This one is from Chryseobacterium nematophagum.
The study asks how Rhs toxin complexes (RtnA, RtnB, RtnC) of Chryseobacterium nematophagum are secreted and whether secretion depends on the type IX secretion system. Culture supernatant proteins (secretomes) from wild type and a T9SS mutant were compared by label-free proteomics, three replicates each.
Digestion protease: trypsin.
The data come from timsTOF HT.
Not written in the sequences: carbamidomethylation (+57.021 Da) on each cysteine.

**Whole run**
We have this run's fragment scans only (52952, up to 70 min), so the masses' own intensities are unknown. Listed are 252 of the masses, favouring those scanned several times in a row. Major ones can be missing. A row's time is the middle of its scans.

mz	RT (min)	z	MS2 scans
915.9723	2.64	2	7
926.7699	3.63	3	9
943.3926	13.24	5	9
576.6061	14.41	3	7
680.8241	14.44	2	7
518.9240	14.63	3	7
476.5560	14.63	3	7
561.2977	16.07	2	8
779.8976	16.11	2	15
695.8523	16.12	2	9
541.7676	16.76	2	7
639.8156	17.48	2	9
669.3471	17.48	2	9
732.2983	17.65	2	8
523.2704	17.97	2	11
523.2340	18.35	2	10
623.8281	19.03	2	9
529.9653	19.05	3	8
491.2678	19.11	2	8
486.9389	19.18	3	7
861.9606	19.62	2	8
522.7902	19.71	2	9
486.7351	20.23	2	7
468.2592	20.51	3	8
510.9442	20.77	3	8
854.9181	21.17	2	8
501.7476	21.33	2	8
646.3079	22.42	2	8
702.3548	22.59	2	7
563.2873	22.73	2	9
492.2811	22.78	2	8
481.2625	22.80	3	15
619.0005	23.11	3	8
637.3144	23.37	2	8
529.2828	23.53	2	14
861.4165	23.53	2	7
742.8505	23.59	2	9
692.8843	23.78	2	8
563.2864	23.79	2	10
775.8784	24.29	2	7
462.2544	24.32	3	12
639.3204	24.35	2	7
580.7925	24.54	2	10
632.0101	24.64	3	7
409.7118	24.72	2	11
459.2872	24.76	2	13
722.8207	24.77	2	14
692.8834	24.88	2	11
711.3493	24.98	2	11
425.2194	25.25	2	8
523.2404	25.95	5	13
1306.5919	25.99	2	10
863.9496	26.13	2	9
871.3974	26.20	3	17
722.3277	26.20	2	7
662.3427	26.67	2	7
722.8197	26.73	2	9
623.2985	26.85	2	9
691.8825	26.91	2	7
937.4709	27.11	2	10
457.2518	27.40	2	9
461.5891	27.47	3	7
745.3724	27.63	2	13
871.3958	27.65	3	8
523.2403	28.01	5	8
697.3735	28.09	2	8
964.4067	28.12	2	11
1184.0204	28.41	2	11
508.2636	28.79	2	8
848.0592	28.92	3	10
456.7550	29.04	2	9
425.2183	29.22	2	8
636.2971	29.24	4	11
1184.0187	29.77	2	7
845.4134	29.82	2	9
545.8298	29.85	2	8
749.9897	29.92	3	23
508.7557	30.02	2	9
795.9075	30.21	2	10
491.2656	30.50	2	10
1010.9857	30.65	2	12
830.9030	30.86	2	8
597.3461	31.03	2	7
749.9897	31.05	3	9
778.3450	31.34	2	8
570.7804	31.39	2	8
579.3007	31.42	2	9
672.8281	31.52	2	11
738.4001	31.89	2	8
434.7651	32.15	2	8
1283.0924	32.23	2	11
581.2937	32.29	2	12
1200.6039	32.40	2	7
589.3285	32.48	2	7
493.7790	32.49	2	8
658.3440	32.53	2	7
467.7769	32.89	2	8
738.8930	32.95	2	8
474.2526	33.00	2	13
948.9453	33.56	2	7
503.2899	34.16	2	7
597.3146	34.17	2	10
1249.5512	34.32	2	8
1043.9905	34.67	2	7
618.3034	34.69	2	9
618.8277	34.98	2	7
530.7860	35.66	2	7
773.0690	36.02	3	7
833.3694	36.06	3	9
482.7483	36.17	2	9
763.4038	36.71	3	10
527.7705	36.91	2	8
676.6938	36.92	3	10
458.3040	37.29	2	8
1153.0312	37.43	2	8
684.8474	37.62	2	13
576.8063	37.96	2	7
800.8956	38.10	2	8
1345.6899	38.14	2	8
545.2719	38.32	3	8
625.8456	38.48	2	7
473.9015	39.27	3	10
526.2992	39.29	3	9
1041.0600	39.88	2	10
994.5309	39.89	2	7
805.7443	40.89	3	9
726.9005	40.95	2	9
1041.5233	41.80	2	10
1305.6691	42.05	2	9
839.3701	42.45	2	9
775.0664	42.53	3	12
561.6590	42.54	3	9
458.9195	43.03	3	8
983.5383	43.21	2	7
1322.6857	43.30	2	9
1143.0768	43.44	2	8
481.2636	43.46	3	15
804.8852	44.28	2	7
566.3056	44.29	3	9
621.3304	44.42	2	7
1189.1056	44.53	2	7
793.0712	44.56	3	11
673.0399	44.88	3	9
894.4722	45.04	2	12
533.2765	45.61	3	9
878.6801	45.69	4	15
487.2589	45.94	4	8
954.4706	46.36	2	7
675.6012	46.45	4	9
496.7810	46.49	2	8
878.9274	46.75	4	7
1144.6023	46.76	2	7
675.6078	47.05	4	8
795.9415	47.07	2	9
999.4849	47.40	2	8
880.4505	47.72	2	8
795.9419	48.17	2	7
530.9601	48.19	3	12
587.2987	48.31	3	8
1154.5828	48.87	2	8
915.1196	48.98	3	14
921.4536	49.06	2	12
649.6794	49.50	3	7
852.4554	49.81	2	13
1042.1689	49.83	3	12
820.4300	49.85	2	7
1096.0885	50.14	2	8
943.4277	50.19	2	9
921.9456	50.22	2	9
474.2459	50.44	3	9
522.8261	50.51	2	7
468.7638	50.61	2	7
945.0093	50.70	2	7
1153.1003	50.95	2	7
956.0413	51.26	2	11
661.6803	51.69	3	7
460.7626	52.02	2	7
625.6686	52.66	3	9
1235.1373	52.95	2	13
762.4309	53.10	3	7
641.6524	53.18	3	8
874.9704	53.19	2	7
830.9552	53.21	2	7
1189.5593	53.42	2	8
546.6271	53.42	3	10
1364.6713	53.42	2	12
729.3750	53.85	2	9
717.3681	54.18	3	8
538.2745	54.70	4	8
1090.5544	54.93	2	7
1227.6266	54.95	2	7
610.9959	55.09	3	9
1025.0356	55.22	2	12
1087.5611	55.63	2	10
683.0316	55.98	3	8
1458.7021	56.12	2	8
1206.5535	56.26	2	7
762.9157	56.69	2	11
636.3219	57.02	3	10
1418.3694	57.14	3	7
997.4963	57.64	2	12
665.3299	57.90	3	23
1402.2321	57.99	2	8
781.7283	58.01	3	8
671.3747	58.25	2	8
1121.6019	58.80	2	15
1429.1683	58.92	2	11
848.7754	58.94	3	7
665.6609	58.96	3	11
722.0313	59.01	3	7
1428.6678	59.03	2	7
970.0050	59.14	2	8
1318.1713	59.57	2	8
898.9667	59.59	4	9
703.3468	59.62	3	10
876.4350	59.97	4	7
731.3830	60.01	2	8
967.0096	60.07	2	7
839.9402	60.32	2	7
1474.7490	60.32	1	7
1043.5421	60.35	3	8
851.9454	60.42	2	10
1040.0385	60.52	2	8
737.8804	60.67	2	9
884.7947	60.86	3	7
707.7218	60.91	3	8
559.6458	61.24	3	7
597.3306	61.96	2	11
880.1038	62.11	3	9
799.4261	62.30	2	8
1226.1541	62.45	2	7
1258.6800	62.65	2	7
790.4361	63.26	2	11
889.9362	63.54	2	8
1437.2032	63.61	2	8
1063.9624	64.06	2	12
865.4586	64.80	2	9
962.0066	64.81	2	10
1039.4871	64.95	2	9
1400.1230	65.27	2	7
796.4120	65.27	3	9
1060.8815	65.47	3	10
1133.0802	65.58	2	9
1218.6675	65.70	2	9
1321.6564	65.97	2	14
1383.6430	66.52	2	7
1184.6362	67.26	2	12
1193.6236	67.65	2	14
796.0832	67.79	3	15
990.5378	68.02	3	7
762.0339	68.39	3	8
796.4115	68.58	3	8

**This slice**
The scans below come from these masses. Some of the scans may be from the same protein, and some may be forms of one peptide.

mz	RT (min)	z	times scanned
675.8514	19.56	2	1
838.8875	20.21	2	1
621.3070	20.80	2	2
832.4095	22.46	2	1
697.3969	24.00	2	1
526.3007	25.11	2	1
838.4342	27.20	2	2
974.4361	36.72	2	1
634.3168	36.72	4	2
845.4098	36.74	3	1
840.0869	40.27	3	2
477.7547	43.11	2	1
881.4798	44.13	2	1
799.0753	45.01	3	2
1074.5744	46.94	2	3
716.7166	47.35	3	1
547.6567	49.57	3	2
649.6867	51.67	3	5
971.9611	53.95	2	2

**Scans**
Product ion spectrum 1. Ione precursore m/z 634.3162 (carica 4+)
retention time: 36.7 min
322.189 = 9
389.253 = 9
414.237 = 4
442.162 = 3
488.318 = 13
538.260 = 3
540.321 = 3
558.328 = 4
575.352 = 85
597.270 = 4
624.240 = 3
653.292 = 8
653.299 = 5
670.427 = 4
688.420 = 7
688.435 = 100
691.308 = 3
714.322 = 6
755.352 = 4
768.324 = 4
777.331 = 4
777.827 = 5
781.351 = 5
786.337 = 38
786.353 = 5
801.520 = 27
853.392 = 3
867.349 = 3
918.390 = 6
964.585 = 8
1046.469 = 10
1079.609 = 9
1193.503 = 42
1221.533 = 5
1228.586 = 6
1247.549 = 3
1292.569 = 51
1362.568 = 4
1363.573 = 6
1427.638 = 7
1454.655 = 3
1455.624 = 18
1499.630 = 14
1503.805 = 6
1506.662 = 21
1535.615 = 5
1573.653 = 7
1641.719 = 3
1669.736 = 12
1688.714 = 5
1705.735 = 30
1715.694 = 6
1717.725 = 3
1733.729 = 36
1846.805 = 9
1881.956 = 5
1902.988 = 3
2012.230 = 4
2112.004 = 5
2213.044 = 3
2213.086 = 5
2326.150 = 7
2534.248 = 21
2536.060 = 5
Potential peptides: {"AHLTDDQHQM[Oxidation]VYDYLISVNKK": "99%"}
Source protein: Cytochrome C (D1631_04240, A0A3M7TCC1)
Fragment assignments: 389.253 = y3 | 488.318 = y4 | 575.352 = y5 | 688.435 = y6 | 801.520 = y7 | 964.585 = y8 | 1079.609 = y9 | 1881.956 = y15 | 2112.004 = y17 | 2213.044 = y18 | 2326.150 = y19 | 322.189 = b3 | 538.260 = b5 | 653.292 = b6 | 781.351 = b7 | 918.390 = b8 | 1046.469 = b9 | 1193.503 = b10 | 1292.569 = b11 | 1455.624 = b12 | 1733.729 = b14 | 867.349 = b14++ | 1846.805 = b15 | 558.328 = y5-NH3 | 670.427 = y6-H2O | 1506.662 = b13-CH4SO | 777.331 = b13-NH3++ | 1669.736 = b14-CH4SO | 1715.694 = b14-H2O | 1427.638 = a12 | 1705.735 = a14 | 2534.248 = precursor | 414.237 = internal-ISVN | 442.162 = internal-YDY | 777.827 = b13-NH3++ M+1

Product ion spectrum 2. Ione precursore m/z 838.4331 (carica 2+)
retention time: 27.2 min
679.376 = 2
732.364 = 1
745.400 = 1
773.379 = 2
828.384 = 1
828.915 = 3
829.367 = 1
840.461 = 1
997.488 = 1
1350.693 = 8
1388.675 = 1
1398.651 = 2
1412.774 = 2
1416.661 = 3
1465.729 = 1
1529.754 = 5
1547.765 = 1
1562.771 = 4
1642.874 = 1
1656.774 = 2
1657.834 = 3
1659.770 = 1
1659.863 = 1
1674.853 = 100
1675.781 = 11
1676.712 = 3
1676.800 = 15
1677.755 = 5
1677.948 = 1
Potential peptides: {"LPDPQKHDNQGWIK": "99%"}
Source protein: Cytochrome C (D1631_04240, A0A3M7TCC1)
Fragment assignments: 745.400 = y6 | 997.488 = y8 | 1350.693 = y11 | 1465.729 = y12 | 1562.771 = y13 | 679.376 = b6 | 1416.661 = b12 | 1529.754 = b13 | 773.379 = y13-NH3++ | 1398.651 = b12-H2O | 1388.675 = a12

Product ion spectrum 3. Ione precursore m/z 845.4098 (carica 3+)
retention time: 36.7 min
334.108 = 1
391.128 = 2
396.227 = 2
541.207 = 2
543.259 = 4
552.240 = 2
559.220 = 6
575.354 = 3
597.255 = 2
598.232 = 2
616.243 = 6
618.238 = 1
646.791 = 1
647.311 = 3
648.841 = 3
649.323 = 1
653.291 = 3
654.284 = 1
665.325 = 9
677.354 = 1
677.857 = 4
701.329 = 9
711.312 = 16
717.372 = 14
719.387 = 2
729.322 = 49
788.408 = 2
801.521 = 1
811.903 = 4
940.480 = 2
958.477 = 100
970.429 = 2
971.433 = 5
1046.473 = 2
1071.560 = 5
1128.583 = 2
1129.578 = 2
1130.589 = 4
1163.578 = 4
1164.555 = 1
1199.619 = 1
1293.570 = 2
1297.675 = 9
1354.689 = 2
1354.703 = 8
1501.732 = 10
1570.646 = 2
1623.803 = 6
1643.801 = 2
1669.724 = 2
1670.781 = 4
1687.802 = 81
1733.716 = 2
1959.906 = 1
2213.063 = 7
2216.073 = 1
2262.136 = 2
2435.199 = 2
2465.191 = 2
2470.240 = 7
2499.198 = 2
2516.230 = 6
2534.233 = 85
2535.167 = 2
The same neutral mass as scan 1, in a different charge state and at about the same time. Recurring here: that scan's b6, b9, b14, y5, y7 and y18.
Potential peptides: {"AHLTDDQHQM[Oxidation]VYDYLISVNKK": "90%"}
Source protein: Cytochrome C (D1631_04240, A0A3M7TCC1)
Fragment assignments: 575.354 = y5 | 801.521 = y7 | 2213.063 = y18 | 1163.578 = y19++ | 653.291 = b6 | 1046.473 = b9 | 597.255 = b10++ | 646.791 = b11++ | 1570.646 = b13 | 1733.716 = b14 | 1959.906 = b16 | 2262.136 = y19-CH4SO | 1669.724 = b14-CH4SO | 971.433 = b16-H2O++ | 2534.233 = precursor

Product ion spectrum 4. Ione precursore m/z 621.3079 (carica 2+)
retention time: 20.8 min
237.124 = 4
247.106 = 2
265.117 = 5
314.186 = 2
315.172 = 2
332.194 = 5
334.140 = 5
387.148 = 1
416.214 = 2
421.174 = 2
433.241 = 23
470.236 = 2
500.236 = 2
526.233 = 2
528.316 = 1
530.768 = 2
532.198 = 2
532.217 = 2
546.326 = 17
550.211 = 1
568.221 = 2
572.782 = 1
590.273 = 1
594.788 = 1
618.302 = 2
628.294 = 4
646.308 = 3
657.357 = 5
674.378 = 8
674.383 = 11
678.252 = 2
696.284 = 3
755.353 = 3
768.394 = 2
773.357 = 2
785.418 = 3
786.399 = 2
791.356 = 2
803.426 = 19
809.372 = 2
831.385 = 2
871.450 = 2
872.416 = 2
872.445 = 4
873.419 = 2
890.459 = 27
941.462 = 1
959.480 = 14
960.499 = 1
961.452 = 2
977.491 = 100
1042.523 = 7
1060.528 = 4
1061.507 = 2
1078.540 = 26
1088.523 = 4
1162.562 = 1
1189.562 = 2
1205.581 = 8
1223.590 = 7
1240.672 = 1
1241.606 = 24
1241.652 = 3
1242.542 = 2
Potential peptides: {"YTSSEQLTQGK": "99%"}
Source protein: Cytochrome C (D1631_04240, A0A3M7TCC1)
Fragment assignments: 332.194 = y3 | 433.241 = y4 | 546.326 = y5 | 674.383 = y6 | 803.426 = y7 | 890.459 = y8 | 977.491 = y9 | 1078.540 = y10 | 265.117 = b2 | 568.221 = b5 | 696.284 = b6 | 809.372 = b7 | 416.214 = y4-NH3 | 528.316 = y5-H2O | 657.357 = y6-NH3 | 785.418 = y7-H2O | 786.399 = y7-NH3 | 872.445 = y8-H2O | 959.480 = y9-H2O | 1060.528 = y10-H2O | 1061.507 = y10-NH3 | 530.768 = y10-H2O++ | 247.106 = b2-H2O | 334.140 = b3-H2O | 421.174 = b4-H2O | 550.211 = b5-H2O | 791.356 = b7-H2O | 237.124 = a2 | 1241.606 = precursor

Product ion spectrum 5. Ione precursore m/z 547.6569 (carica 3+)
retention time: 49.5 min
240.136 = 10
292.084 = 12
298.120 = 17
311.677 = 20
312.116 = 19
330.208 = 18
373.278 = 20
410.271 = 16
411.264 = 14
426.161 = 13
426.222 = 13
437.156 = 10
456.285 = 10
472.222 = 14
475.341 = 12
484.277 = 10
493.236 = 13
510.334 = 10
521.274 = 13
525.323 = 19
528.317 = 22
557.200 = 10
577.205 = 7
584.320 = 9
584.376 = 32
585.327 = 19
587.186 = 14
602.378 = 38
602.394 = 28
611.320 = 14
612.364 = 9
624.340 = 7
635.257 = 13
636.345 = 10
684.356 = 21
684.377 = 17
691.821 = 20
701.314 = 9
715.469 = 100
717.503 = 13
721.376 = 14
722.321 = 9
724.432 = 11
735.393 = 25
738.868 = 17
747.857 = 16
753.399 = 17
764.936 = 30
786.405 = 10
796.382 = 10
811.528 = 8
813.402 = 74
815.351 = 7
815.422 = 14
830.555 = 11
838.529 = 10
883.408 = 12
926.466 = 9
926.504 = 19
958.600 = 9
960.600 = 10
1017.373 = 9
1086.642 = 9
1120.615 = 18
Potential peptides: {"IKENAQELIQTLIK": "90%"}
Source protein: Large ribosomal subunit protein uL1 (rplA, A0A3M7L7P5)
Fragment assignments: 373.278 = y3 | 602.394 = y5 | 715.469 = y6 | 684.377 = b6 | 813.402 = b7 | 926.504 = b8 | 584.320 = b10++ | 584.376 = y5-H2O | 811.528 = y7-NH3 | 796.382 = b7-NH3 | 484.277 = internal-QELI

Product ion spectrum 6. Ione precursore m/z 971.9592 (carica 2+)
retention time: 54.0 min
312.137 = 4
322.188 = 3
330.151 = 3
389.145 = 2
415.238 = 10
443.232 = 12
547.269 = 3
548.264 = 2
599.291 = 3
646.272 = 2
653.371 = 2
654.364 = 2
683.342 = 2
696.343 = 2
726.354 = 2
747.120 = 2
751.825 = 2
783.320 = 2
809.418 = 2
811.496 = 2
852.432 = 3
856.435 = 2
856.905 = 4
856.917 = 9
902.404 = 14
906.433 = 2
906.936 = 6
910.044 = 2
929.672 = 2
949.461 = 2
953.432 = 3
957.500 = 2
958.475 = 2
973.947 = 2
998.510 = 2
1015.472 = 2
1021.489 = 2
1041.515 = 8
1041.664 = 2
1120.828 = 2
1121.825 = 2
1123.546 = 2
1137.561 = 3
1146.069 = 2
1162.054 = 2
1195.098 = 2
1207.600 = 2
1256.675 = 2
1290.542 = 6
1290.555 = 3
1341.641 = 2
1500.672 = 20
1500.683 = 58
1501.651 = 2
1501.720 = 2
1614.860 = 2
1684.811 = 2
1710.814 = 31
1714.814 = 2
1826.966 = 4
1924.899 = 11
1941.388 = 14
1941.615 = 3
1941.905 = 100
Potential peptides: {"MTPIPICDIPEEWREG": "99%"}
Source protein: NH(3)-dependent NAD(+) synthetase (nadE, A0A3M7L9J0)
Fragment assignments: 547.269 = y4 | 902.404 = y7 | 1015.472 = y8 | 1290.542 = y10 | 1500.683 = y12 | 1710.814 = y14 | 906.433 = y15++ | 330.151 = b3 | 443.232 = b4 | 653.371 = b6 | 1041.515 = b9 | 312.137 = b3-H2O | 415.238 = a4 | 599.291 = internal-PICDI | 696.343 = internal-PIPICD

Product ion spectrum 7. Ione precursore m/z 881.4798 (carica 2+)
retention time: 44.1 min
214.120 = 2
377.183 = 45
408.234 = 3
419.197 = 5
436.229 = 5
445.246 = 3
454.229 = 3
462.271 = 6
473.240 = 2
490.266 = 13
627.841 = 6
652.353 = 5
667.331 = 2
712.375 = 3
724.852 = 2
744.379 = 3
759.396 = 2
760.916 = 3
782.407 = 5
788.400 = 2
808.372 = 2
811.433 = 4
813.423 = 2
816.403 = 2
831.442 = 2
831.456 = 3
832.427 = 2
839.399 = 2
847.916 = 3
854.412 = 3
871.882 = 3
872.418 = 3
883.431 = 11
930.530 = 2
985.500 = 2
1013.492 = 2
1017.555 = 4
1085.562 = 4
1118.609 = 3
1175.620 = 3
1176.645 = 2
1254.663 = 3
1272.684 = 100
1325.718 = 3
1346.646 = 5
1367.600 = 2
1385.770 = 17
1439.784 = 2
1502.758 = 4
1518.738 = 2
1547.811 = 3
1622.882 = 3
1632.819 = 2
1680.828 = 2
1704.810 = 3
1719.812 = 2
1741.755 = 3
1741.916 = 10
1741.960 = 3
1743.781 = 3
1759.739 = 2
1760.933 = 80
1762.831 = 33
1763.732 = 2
Potential peptides: {"VNYLPGTSVQDTNLLK": "99%"}
Source protein: Cell surface protein SprA (sprA, A0A3M7LCK4)
Fragment assignments: 831.456 = y7 | 930.530 = y8 | 1017.555 = y9 | 1118.609 = y10 | 1175.620 = y11 | 1272.684 = y12 | 1385.770 = y13 | 214.120 = b2 | 377.183 = b3 | 490.266 = b4 | 832.427 = b8 | 1502.758 = b14 | 1254.663 = y12-H2O | 627.841 = y12-H2O++ | 473.240 = b4-NH3 | 462.271 = a4

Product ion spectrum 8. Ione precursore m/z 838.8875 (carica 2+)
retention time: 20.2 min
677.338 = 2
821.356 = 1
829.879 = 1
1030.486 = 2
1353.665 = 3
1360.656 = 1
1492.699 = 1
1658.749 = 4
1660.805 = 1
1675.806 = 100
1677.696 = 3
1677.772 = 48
Potential peptides: {"GPYNTNPNAESTQQR": "60%"}
Source protein: Cell surface protein SprA (sprA, A0A3M7LCK4), if the peptide is right
Fragment assignments: 1030.486 = y9 | 829.879 = precursor-H2O++

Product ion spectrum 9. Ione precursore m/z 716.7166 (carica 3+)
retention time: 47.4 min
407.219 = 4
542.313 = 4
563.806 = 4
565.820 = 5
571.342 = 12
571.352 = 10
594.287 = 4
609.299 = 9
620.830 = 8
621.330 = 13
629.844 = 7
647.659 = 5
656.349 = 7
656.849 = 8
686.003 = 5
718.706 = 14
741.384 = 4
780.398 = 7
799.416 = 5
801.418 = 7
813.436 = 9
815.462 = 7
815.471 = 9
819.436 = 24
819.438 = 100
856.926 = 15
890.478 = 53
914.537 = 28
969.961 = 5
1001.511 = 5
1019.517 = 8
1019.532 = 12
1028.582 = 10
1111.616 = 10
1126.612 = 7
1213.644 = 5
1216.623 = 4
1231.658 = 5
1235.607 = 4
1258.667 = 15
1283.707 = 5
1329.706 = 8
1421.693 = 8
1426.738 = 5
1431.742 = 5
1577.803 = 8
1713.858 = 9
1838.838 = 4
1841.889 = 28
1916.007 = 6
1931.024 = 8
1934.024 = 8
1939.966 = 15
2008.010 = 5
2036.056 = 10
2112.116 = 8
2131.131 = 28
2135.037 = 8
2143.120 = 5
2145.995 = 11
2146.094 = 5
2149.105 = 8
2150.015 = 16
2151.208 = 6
Potential peptides: {"LTDKIPFVNTEAPSNLNFK": "99%"}
Source protein: Cell surface protein SprA (sprA, A0A3M7LCK4)
Fragment assignments: 819.436 = y7 | 890.478 = y8 | 1019.517 = y9 | 1577.803 = y14 | 1934.024 = y17 | 571.342 = b5 | 815.462 = b7 | 914.537 = b8 | 1028.582 = b9 | 1258.667 = b11 | 629.844 = b11++ | 1329.706 = b12 | 1426.738 = b13 | 1001.511 = b18++ | 801.418 = y7-H2O | 609.299 = y11-NH3++ | 780.398 = y14-H2O++ | 1916.007 = y17-H2O | 1111.616 = b10-H2O | 620.830 = b11-H2O++ | 621.330 = b11-NH3++ | 656.349 = b12-H2O++ | 656.849 = b12-NH3++

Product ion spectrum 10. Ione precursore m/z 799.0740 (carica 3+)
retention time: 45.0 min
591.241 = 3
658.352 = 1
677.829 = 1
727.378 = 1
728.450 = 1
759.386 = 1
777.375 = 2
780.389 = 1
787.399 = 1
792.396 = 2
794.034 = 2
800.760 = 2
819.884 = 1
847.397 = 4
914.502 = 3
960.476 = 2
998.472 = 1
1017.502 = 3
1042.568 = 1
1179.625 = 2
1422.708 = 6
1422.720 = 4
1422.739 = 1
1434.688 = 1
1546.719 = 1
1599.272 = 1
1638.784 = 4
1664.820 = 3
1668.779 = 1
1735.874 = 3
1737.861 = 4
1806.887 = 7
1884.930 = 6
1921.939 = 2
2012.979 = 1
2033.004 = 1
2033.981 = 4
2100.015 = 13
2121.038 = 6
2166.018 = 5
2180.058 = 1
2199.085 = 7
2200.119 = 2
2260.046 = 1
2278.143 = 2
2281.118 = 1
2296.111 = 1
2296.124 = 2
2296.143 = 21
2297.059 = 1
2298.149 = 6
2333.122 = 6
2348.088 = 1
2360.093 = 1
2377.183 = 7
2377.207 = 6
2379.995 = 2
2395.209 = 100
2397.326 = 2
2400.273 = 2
Potential peptides: {"VPVSQFVTDAGDHQADILNNVR": "99%"}
Source protein: Cell surface protein SprA (sprA, A0A3M7LCK4)
Fragment assignments: 728.450 = y6 | 914.502 = y8 | 1042.568 = y9 | 1179.625 = y10 | 1422.708 = y13 | 1638.784 = y15 | 819.884 = y15++ | 1737.861 = y16 | 1884.930 = y17 | 2012.979 = y18 | 2100.015 = y19 | 2199.085 = y20 | 2296.124 = y21 | 658.352 = b6 | 998.472 = y18-NH3++ | 2278.143 = y21-H2O | 2395.209 = precursor

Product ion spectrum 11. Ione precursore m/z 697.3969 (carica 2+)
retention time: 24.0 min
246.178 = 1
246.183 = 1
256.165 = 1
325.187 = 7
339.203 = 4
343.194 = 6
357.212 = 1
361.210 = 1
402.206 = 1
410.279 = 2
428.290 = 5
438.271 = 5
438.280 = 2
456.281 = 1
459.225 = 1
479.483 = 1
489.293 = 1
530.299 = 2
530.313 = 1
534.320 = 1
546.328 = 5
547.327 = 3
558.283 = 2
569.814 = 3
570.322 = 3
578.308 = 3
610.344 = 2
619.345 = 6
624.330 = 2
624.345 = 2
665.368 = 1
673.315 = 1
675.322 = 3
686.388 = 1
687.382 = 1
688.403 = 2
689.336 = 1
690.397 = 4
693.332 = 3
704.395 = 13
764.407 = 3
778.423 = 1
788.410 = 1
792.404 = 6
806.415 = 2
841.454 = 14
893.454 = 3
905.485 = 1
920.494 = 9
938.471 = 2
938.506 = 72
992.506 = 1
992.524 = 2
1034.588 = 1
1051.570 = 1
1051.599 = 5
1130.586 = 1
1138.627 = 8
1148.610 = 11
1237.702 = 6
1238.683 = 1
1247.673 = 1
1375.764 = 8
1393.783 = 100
Potential peptides: {"GVVSLPHGTGKDVK": "99%"}
Source protein: Large ribosomal subunit protein uL1 (rplA, A0A3M7L7P5)
Fragment assignments: 246.183 = y2 | 361.210 = y3 | 489.293 = y4 | 546.328 = y5 | 704.395 = y7 | 841.454 = y8 | 938.506 = y9 | 1051.599 = y10 | 1138.627 = y11 | 569.814 = y11++ | 1237.702 = y12 | 619.345 = y12++ | 256.165 = b3 | 343.194 = b4 | 456.281 = b5 | 690.397 = b7 | 905.485 = b10 | 1148.610 = b12 | 1247.673 = b13 | 624.345 = b13++ | 686.388 = y7-H2O | 920.494 = y9-H2O | 610.344 = y12-H2O++ | 325.187 = b4-H2O | 438.271 = b5-H2O | 1130.586 = b12-H2O | 428.290 = a5 | 1393.783 = precursor | 578.308 = internal-PHGTGK | 547.327 = y5 M+1

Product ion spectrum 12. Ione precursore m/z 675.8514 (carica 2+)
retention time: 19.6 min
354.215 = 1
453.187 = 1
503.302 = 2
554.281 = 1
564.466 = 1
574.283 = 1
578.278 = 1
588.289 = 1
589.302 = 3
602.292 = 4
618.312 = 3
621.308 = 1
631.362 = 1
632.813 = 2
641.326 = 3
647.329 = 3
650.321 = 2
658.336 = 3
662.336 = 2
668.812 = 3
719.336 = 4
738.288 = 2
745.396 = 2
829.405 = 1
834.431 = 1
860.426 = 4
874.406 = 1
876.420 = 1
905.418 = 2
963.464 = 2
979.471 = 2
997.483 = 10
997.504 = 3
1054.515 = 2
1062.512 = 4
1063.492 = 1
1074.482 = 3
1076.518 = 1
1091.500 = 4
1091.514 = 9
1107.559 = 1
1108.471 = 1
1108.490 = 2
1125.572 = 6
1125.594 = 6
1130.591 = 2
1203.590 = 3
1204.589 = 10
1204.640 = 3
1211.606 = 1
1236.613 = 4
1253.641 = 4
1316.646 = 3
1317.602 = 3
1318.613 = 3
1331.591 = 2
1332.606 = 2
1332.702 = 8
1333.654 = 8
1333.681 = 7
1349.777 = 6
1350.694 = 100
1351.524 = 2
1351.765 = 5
Compared with scan 2, this peptide measures about 325.16 Da lighter. Recurring here: scan 2's y6 and y8. Moved by the same mass: that scan's b6 to 354.215 (b3 here), b12 to 1091.500 (b9 here), b13 to 1204.589 (b10 here).
Potential peptides: {"PQKHDNQGWIK": "99%"}
Source protein: Cytochrome C (D1631_04240, A0A3M7TCC1)
Fragment assignments: 503.302 = y4 | 631.362 = y5 | 745.396 = y6 | 860.426 = y7 | 997.483 = y8 | 1125.572 = y9 | 1253.641 = y10 | 354.215 = b3 | 905.418 = b8 | 1091.500 = b9 | 1204.589 = b10 | 979.471 = y8-H2O | 1107.559 = y9-H2O | 554.281 = y9-H2O++ | 1236.613 = y10-NH3 | 618.312 = y10-H2O++ | 588.289 = b5-H2O | 1074.482 = b9-NH3 | 1350.694 = precursor

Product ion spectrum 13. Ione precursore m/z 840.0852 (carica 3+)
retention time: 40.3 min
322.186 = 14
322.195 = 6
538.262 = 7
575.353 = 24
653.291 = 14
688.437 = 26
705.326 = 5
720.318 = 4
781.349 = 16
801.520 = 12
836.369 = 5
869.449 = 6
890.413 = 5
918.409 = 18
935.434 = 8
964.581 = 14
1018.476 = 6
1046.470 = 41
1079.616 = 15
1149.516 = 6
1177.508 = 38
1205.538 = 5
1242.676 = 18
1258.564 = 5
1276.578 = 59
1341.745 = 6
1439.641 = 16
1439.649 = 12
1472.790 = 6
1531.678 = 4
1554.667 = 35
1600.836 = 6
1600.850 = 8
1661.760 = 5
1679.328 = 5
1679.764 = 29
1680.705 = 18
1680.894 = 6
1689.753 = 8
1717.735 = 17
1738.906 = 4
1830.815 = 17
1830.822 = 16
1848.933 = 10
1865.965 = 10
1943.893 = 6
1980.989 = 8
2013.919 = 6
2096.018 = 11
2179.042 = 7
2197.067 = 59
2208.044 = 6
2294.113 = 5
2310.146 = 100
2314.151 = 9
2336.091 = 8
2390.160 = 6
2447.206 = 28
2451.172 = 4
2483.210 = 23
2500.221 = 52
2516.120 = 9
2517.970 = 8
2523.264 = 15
Compared with scan 3, this peptide measures about 15.97 Da lighter. Recurring here: that scan's b6, b9, y5 and y7. Moved by the same mass: that scan's b13 to 1554.667, b14 to 1717.735, b16 to 1943.893, y18 to 2197.067.
Potential peptides: {"AHLTDDQHQMVYDYLISVNKK": "99%"}
Source protein: Cytochrome C (D1631_04240, A0A3M7TCC1)
Fragment assignments: 575.353 = y5 | 688.437 = y6 | 801.520 = y7 | 964.581 = y8 | 1079.616 = y9 | 1242.676 = y10 | 1341.745 = y11 | 1472.790 = y12 | 1600.836 = y13 | 869.449 = y14++ | 1865.965 = y15 | 1980.989 = y16 | 2096.018 = y17 | 2197.067 = y18 | 2310.146 = y19 | 2447.206 = y20 | 322.186 = b3 | 538.262 = b5 | 653.291 = b6 | 781.349 = b7 | 918.409 = b8 | 1046.470 = b9 | 1177.508 = b10 | 1276.578 = b11 | 1439.641 = b12 | 720.318 = b12++ | 1554.667 = b13 | 1717.735 = b14 | 1830.815 = b15 | 1943.893 = b16 | 1848.933 = y15-NH3 | 2179.042 = y18-H2O | 1258.564 = b11-H2O | 2013.919 = b17-NH3 | 890.413 = a8 | 1018.476 = a9 | 1149.516 = a10

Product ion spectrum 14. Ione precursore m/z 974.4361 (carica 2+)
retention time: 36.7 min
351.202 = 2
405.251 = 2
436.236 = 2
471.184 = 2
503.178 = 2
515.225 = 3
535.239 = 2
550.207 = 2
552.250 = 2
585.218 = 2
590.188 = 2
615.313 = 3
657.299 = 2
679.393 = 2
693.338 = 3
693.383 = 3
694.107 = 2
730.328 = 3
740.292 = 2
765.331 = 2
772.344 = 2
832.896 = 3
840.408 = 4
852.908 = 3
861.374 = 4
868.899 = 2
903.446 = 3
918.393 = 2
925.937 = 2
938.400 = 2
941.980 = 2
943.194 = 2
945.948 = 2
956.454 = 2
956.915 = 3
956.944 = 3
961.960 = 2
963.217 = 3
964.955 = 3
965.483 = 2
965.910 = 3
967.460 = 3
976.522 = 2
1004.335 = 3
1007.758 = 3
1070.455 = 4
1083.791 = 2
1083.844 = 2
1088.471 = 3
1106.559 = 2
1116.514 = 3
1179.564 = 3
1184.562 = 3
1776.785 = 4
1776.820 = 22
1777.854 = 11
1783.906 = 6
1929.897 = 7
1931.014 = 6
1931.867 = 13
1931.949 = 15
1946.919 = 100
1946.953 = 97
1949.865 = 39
Potential peptides: {"GTNNQSYIDDFEQTTSK": "90%"}
Source protein: Cell surface protein SprA (sprA, A0A3M7LCK4)
Fragment assignments: 436.236 = y4 | 693.338 = y6 | 840.408 = y7 | 1070.455 = y9 | 515.225 = b5 | 765.331 = b7 | 938.400 = y8-NH3 | 772.344 = y13-H2O++ | 585.218 = b6-NH3 | 861.374 = b8-NH3 | 965.910 = precursor-NH3++

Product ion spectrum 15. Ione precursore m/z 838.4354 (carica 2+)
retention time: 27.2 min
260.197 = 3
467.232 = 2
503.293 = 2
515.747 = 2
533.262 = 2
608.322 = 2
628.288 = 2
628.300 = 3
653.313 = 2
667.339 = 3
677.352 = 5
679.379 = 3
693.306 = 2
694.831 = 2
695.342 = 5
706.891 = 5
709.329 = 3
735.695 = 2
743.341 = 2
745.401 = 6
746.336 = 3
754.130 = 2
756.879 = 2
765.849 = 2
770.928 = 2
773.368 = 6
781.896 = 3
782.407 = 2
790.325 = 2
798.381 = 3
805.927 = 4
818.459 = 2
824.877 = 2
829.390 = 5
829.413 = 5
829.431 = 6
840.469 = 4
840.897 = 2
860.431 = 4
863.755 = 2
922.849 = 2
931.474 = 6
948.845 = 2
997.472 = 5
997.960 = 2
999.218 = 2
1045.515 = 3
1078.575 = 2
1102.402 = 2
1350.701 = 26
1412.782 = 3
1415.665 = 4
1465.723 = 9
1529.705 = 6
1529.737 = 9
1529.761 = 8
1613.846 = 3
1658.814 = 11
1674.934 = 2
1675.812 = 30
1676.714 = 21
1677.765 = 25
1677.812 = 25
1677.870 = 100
The same precursor as scan 2 and at about the same time. The peaks in common include that scan's b6, b13, y6, y8, y11 and y12.
Potential peptides: {"LPDPQKHDNQGWIK": "99%"}
Source protein: Cytochrome C (D1631_04240, A0A3M7TCC1)
Fragment assignments: 260.197 = y2 | 503.293 = y4 | 745.401 = y6 | 860.431 = y7 | 997.472 = y8 | 1350.701 = y11 | 1465.723 = y12 | 781.896 = y13++ | 679.379 = b6 | 931.474 = b8 | 1045.515 = b9 | 1529.761 = b13 | 667.339 = y11-NH3++ | 773.368 = y13-NH3++ | 533.262 = b5-H2O | 756.879 = b13-NH3++ | 829.431 = precursor-H2O++

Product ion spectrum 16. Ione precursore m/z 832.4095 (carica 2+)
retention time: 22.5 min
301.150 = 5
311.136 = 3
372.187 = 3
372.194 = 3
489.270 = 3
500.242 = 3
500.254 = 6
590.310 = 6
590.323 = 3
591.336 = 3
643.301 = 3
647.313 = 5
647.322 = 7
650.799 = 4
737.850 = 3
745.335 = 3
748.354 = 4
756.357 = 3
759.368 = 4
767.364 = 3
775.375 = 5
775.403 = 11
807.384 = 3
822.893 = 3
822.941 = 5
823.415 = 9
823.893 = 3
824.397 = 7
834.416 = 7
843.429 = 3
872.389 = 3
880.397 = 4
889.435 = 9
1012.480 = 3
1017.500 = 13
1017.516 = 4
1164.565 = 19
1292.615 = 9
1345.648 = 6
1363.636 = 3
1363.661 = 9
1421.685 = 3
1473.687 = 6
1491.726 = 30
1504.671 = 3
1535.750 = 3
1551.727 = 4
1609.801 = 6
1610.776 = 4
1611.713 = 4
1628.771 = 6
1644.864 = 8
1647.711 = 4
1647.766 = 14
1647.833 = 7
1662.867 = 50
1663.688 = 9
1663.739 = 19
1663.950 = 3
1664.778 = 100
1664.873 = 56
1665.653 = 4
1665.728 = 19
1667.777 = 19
Potential peptides: {"TAQAQFQNGQTDQVK": "99%"}
Source protein: Cell surface protein SprA (sprA, A0A3M7LCK4)
Fragment assignments: 489.270 = y4 | 590.310 = y5 | 775.403 = y7 | 889.435 = y8 | 1017.500 = y9 | 1164.565 = y10 | 1292.615 = y11 | 1363.661 = y12 | 1491.726 = y13 | 301.150 = b3 | 372.187 = b4 | 500.242 = b5 | 647.313 = b6 | 775.375 = b7 | 1345.648 = y12-H2O | 1473.687 = y13-H2O | 737.850 = y13-NH3++ | 872.389 = b8-NH3 | 823.415 = precursor-H2O++ | 823.893 = precursor-NH3++

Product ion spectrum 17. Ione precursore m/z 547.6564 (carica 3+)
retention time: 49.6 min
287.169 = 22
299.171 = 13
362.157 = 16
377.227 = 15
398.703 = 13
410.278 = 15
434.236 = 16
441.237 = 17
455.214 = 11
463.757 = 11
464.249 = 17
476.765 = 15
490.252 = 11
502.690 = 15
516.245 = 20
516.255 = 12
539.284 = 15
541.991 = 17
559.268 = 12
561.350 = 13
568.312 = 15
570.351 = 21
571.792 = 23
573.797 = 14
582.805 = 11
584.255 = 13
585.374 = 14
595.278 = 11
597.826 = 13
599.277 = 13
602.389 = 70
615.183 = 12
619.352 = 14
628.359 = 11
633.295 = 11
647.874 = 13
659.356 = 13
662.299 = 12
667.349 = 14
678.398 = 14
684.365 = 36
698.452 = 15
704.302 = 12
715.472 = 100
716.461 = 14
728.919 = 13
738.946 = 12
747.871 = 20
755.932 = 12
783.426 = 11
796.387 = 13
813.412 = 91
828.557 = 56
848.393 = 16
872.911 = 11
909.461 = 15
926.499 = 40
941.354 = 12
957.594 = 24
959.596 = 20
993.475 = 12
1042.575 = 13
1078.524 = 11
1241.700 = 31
Same precursor as scan 5 and at about the same time. Shared peaks include scan 5's b6, b7, b8, y5 and y6.
Potential peptides: {"IKENAQELIQTLIK": "90%"}
Source protein: Large ribosomal subunit protein uL1 (rplA, A0A3M7L7P5)
Fragment assignments: 602.389 = y5 | 715.472 = y6 | 828.557 = y7 | 957.594 = y8 | 684.365 = b6 | 813.412 = b7 | 926.499 = b8 | 463.757 = b8++ | 698.452 = y6-NH3 | 755.932 = y13-NH3++ | 539.284 = b5-NH3 | 667.349 = b6-NH3 | 796.387 = b7-NH3 | 909.461 = b8-NH3

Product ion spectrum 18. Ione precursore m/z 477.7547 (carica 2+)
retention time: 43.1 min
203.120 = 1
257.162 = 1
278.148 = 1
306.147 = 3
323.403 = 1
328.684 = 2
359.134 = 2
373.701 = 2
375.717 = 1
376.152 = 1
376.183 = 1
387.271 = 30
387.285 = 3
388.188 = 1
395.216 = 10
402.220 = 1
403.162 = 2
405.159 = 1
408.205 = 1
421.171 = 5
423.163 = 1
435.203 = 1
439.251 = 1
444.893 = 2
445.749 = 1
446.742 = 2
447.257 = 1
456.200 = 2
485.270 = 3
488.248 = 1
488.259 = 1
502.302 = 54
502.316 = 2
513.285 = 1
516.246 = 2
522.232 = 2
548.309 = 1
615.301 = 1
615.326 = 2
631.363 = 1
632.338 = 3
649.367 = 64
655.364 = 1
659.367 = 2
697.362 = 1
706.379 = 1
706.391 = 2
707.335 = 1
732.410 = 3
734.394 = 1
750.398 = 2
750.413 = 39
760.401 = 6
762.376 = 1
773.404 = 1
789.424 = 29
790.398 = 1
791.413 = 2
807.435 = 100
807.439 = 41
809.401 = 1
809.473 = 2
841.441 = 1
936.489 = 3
Potential peptides: {"FGTFDLVR": "99%"}
Source protein: Cell surface protein SprA (sprA, A0A3M7LCK4)
Fragment assignments: 387.271 = y3 | 502.302 = y4 | 649.367 = y5 | 750.413 = y6 | 375.717 = y6++ | 807.435 = y7 | 306.147 = b3 | 257.162 = y2-NH3 | 485.270 = y4-NH3 | 631.363 = y5-H2O | 632.338 = y5-NH3 | 732.410 = y6-H2O | 789.424 = y7-H2O | 790.398 = y7-NH3 | 395.216 = y7-H2O++ | 435.203 = b4-H2O | 762.376 = b7-H2O | 278.148 = a3 | 421.171 = internal-GTFD

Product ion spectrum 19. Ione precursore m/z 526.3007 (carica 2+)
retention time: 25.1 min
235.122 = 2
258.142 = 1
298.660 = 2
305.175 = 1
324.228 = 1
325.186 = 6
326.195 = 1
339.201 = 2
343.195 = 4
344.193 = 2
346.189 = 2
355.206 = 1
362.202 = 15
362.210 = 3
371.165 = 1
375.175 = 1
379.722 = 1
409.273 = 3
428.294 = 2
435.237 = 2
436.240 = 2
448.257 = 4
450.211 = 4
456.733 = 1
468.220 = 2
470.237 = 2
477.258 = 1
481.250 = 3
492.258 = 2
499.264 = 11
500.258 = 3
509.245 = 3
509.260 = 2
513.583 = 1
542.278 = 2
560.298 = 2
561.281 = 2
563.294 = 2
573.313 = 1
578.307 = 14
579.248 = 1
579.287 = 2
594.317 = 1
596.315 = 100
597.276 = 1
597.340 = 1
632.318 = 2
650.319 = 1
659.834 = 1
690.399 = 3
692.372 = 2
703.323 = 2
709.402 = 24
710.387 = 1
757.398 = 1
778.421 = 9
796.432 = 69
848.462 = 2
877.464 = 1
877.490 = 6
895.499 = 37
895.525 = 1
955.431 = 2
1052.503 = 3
Against scan 11, this peptide measures about 342.19 Da lighter. The peaks in common include that scan's b4 and b7. Moved by the same mass: scan 11's y7 to 362.202 (y4 here), y8 to 499.264 (y5 here), y9 to 596.315 (y6 here), y10 to 709.402 (y7 here), y11 to 796.432 (y8 here).
Potential peptides: {"GVVSLPHGTGK": "99%"}
Source protein: Large ribosomal subunit protein uL1 (rplA, A0A3M7L7P5)
Fragment assignments: 362.202 = y4 | 499.264 = y5 | 596.315 = y6 | 298.660 = y6++ | 709.402 = y7 | 355.206 = y7++ | 796.432 = y8 | 895.499 = y9 | 448.257 = y9++ | 343.195 = b4 | 690.399 = b7 | 848.462 = b9 | 344.193 = y4-H2O | 481.250 = y5-H2O | 578.307 = y6-H2O | 579.287 = y6-NH3 | 692.372 = y7-NH3 | 778.421 = y8-H2O | 877.490 = y9-H2O | 325.186 = b4-H2O | 435.237 = internal-SLPH | 450.211 = internal-PHGTG

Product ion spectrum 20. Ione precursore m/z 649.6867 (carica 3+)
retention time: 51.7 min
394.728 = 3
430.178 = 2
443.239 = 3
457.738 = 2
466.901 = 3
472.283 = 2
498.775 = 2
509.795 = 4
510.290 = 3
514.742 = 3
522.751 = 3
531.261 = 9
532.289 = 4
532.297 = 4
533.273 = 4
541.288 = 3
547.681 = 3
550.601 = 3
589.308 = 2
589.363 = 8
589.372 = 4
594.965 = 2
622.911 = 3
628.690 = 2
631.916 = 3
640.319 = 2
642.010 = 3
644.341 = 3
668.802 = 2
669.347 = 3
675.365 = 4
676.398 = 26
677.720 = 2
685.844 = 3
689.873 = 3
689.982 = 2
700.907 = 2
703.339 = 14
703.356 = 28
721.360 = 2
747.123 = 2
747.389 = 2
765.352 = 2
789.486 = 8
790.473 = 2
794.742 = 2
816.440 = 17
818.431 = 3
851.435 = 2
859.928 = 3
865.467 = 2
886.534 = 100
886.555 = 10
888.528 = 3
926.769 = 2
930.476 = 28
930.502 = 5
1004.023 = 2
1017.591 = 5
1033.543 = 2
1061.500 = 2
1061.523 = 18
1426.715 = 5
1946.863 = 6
Potential peptides: {"RVEFGNINMPLSTSLIR": "99%"}
Source protein: Cell surface protein SprA (sprA, A0A3M7LCK4)
Fragment assignments: 589.363 = y5 | 676.398 = y6 | 789.486 = y7 | 886.534 = y8 | 1017.591 = y9 | 532.289 = b4 | 589.308 = b5 | 703.356 = b6 | 816.440 = b7 | 930.476 = b8 | 1061.523 = b9 | 531.261 = b9++ | 522.751 = b9-NH3++ | 721.360 = b13-H2O++

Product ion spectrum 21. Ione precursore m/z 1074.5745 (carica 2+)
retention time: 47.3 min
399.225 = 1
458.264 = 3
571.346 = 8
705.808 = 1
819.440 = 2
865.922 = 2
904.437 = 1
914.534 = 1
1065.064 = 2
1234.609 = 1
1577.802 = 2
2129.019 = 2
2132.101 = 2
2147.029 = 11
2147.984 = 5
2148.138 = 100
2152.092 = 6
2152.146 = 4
The same neutral mass as scan 9, in a different charge state and at about the same time. Recurring here: that scan's b5, b8, y7 and y14.
Potential peptides: {"LTDKIPFVNTEAPSNLNFK": "60%"}
Source protein: Cell surface protein SprA (sprA, A0A3M7LCK4), if the peptide is right
Fragment assignments: 819.440 = y7 | 1234.609 = y11 | 1577.802 = y14 | 458.264 = b4 | 571.346 = b5 | 914.534 = b8 | 2148.138 = precursor

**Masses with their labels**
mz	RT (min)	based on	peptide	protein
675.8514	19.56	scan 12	PQKHDNQGWIK	Cytochrome C (A0A3M7TCC1)
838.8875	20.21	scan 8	GPYNTNPNAESTQQR (uncertain)	sprA, if the peptide is right
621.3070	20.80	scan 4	YTSSEQLTQGK	Cytochrome C (A0A3M7TCC1)
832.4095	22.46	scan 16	TAQAQFQNGQTDQVK	sprA
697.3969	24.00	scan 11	GVVSLPHGTGKDVK	rplA
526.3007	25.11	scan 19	GVVSLPHGTGK	rplA
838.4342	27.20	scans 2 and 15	LPDPQKHDNQGWIK	Cytochrome C (A0A3M7TCC1)
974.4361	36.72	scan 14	GTNNQSYIDDFEQTTSK	sprA
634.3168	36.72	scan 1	AHLTDDQHQM[Oxidation]VYDYLISVNKK	Cytochrome C (A0A3M7TCC1)
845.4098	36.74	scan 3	AHLTDDQHQM[Oxidation]VYDYLISVNKK	Cytochrome C (A0A3M7TCC1)
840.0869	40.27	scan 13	AHLTDDQHQMVYDYLISVNKK	Cytochrome C (A0A3M7TCC1)
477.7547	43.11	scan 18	FGTFDLVR	sprA
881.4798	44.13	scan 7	VNYLPGTSVQDTNLLK	sprA
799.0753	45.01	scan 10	VPVSQFVTDAGDHQADILNNVR	sprA
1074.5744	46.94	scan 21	LTDKIPFVNTEAPSNLNFK (uncertain)	sprA, if the peptide is right
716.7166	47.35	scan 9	LTDKIPFVNTEAPSNLNFK	sprA
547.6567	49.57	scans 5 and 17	IKENAQELIQTLIK	rplA
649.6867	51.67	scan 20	RVEFGNINMPLSTSLIR	sprA
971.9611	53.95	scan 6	MTPIPICDIPEEWREG	nadE

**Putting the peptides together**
- Scans 1, 2, 3, 4, 12, 13 and 15: 4 peptides of Cytochrome C (D1631_04240, A0A3M7TCC1). These scans cover residues 30-40, 53-66 and 75-95 of its 95 residues.
- Scans 5, 11, 17 and 19: 3 peptides of Large ribosomal subunit protein uL1 (rplA, A0A3M7L7P5). These scans cover residues 61-74 and 185-198 of its 230 residues.
- Scans 7, 9, 10, 14, 16, 18 and 20: 7 peptides of Cell surface protein SprA (sprA, A0A3M7LCK4). These scans cover residues 239-255, 535-550, 775-793, 806-822, 1166-1180, 1186-1207 and 1224-1231 of its 2360 residues. Scans 8 and 21 may belong here too.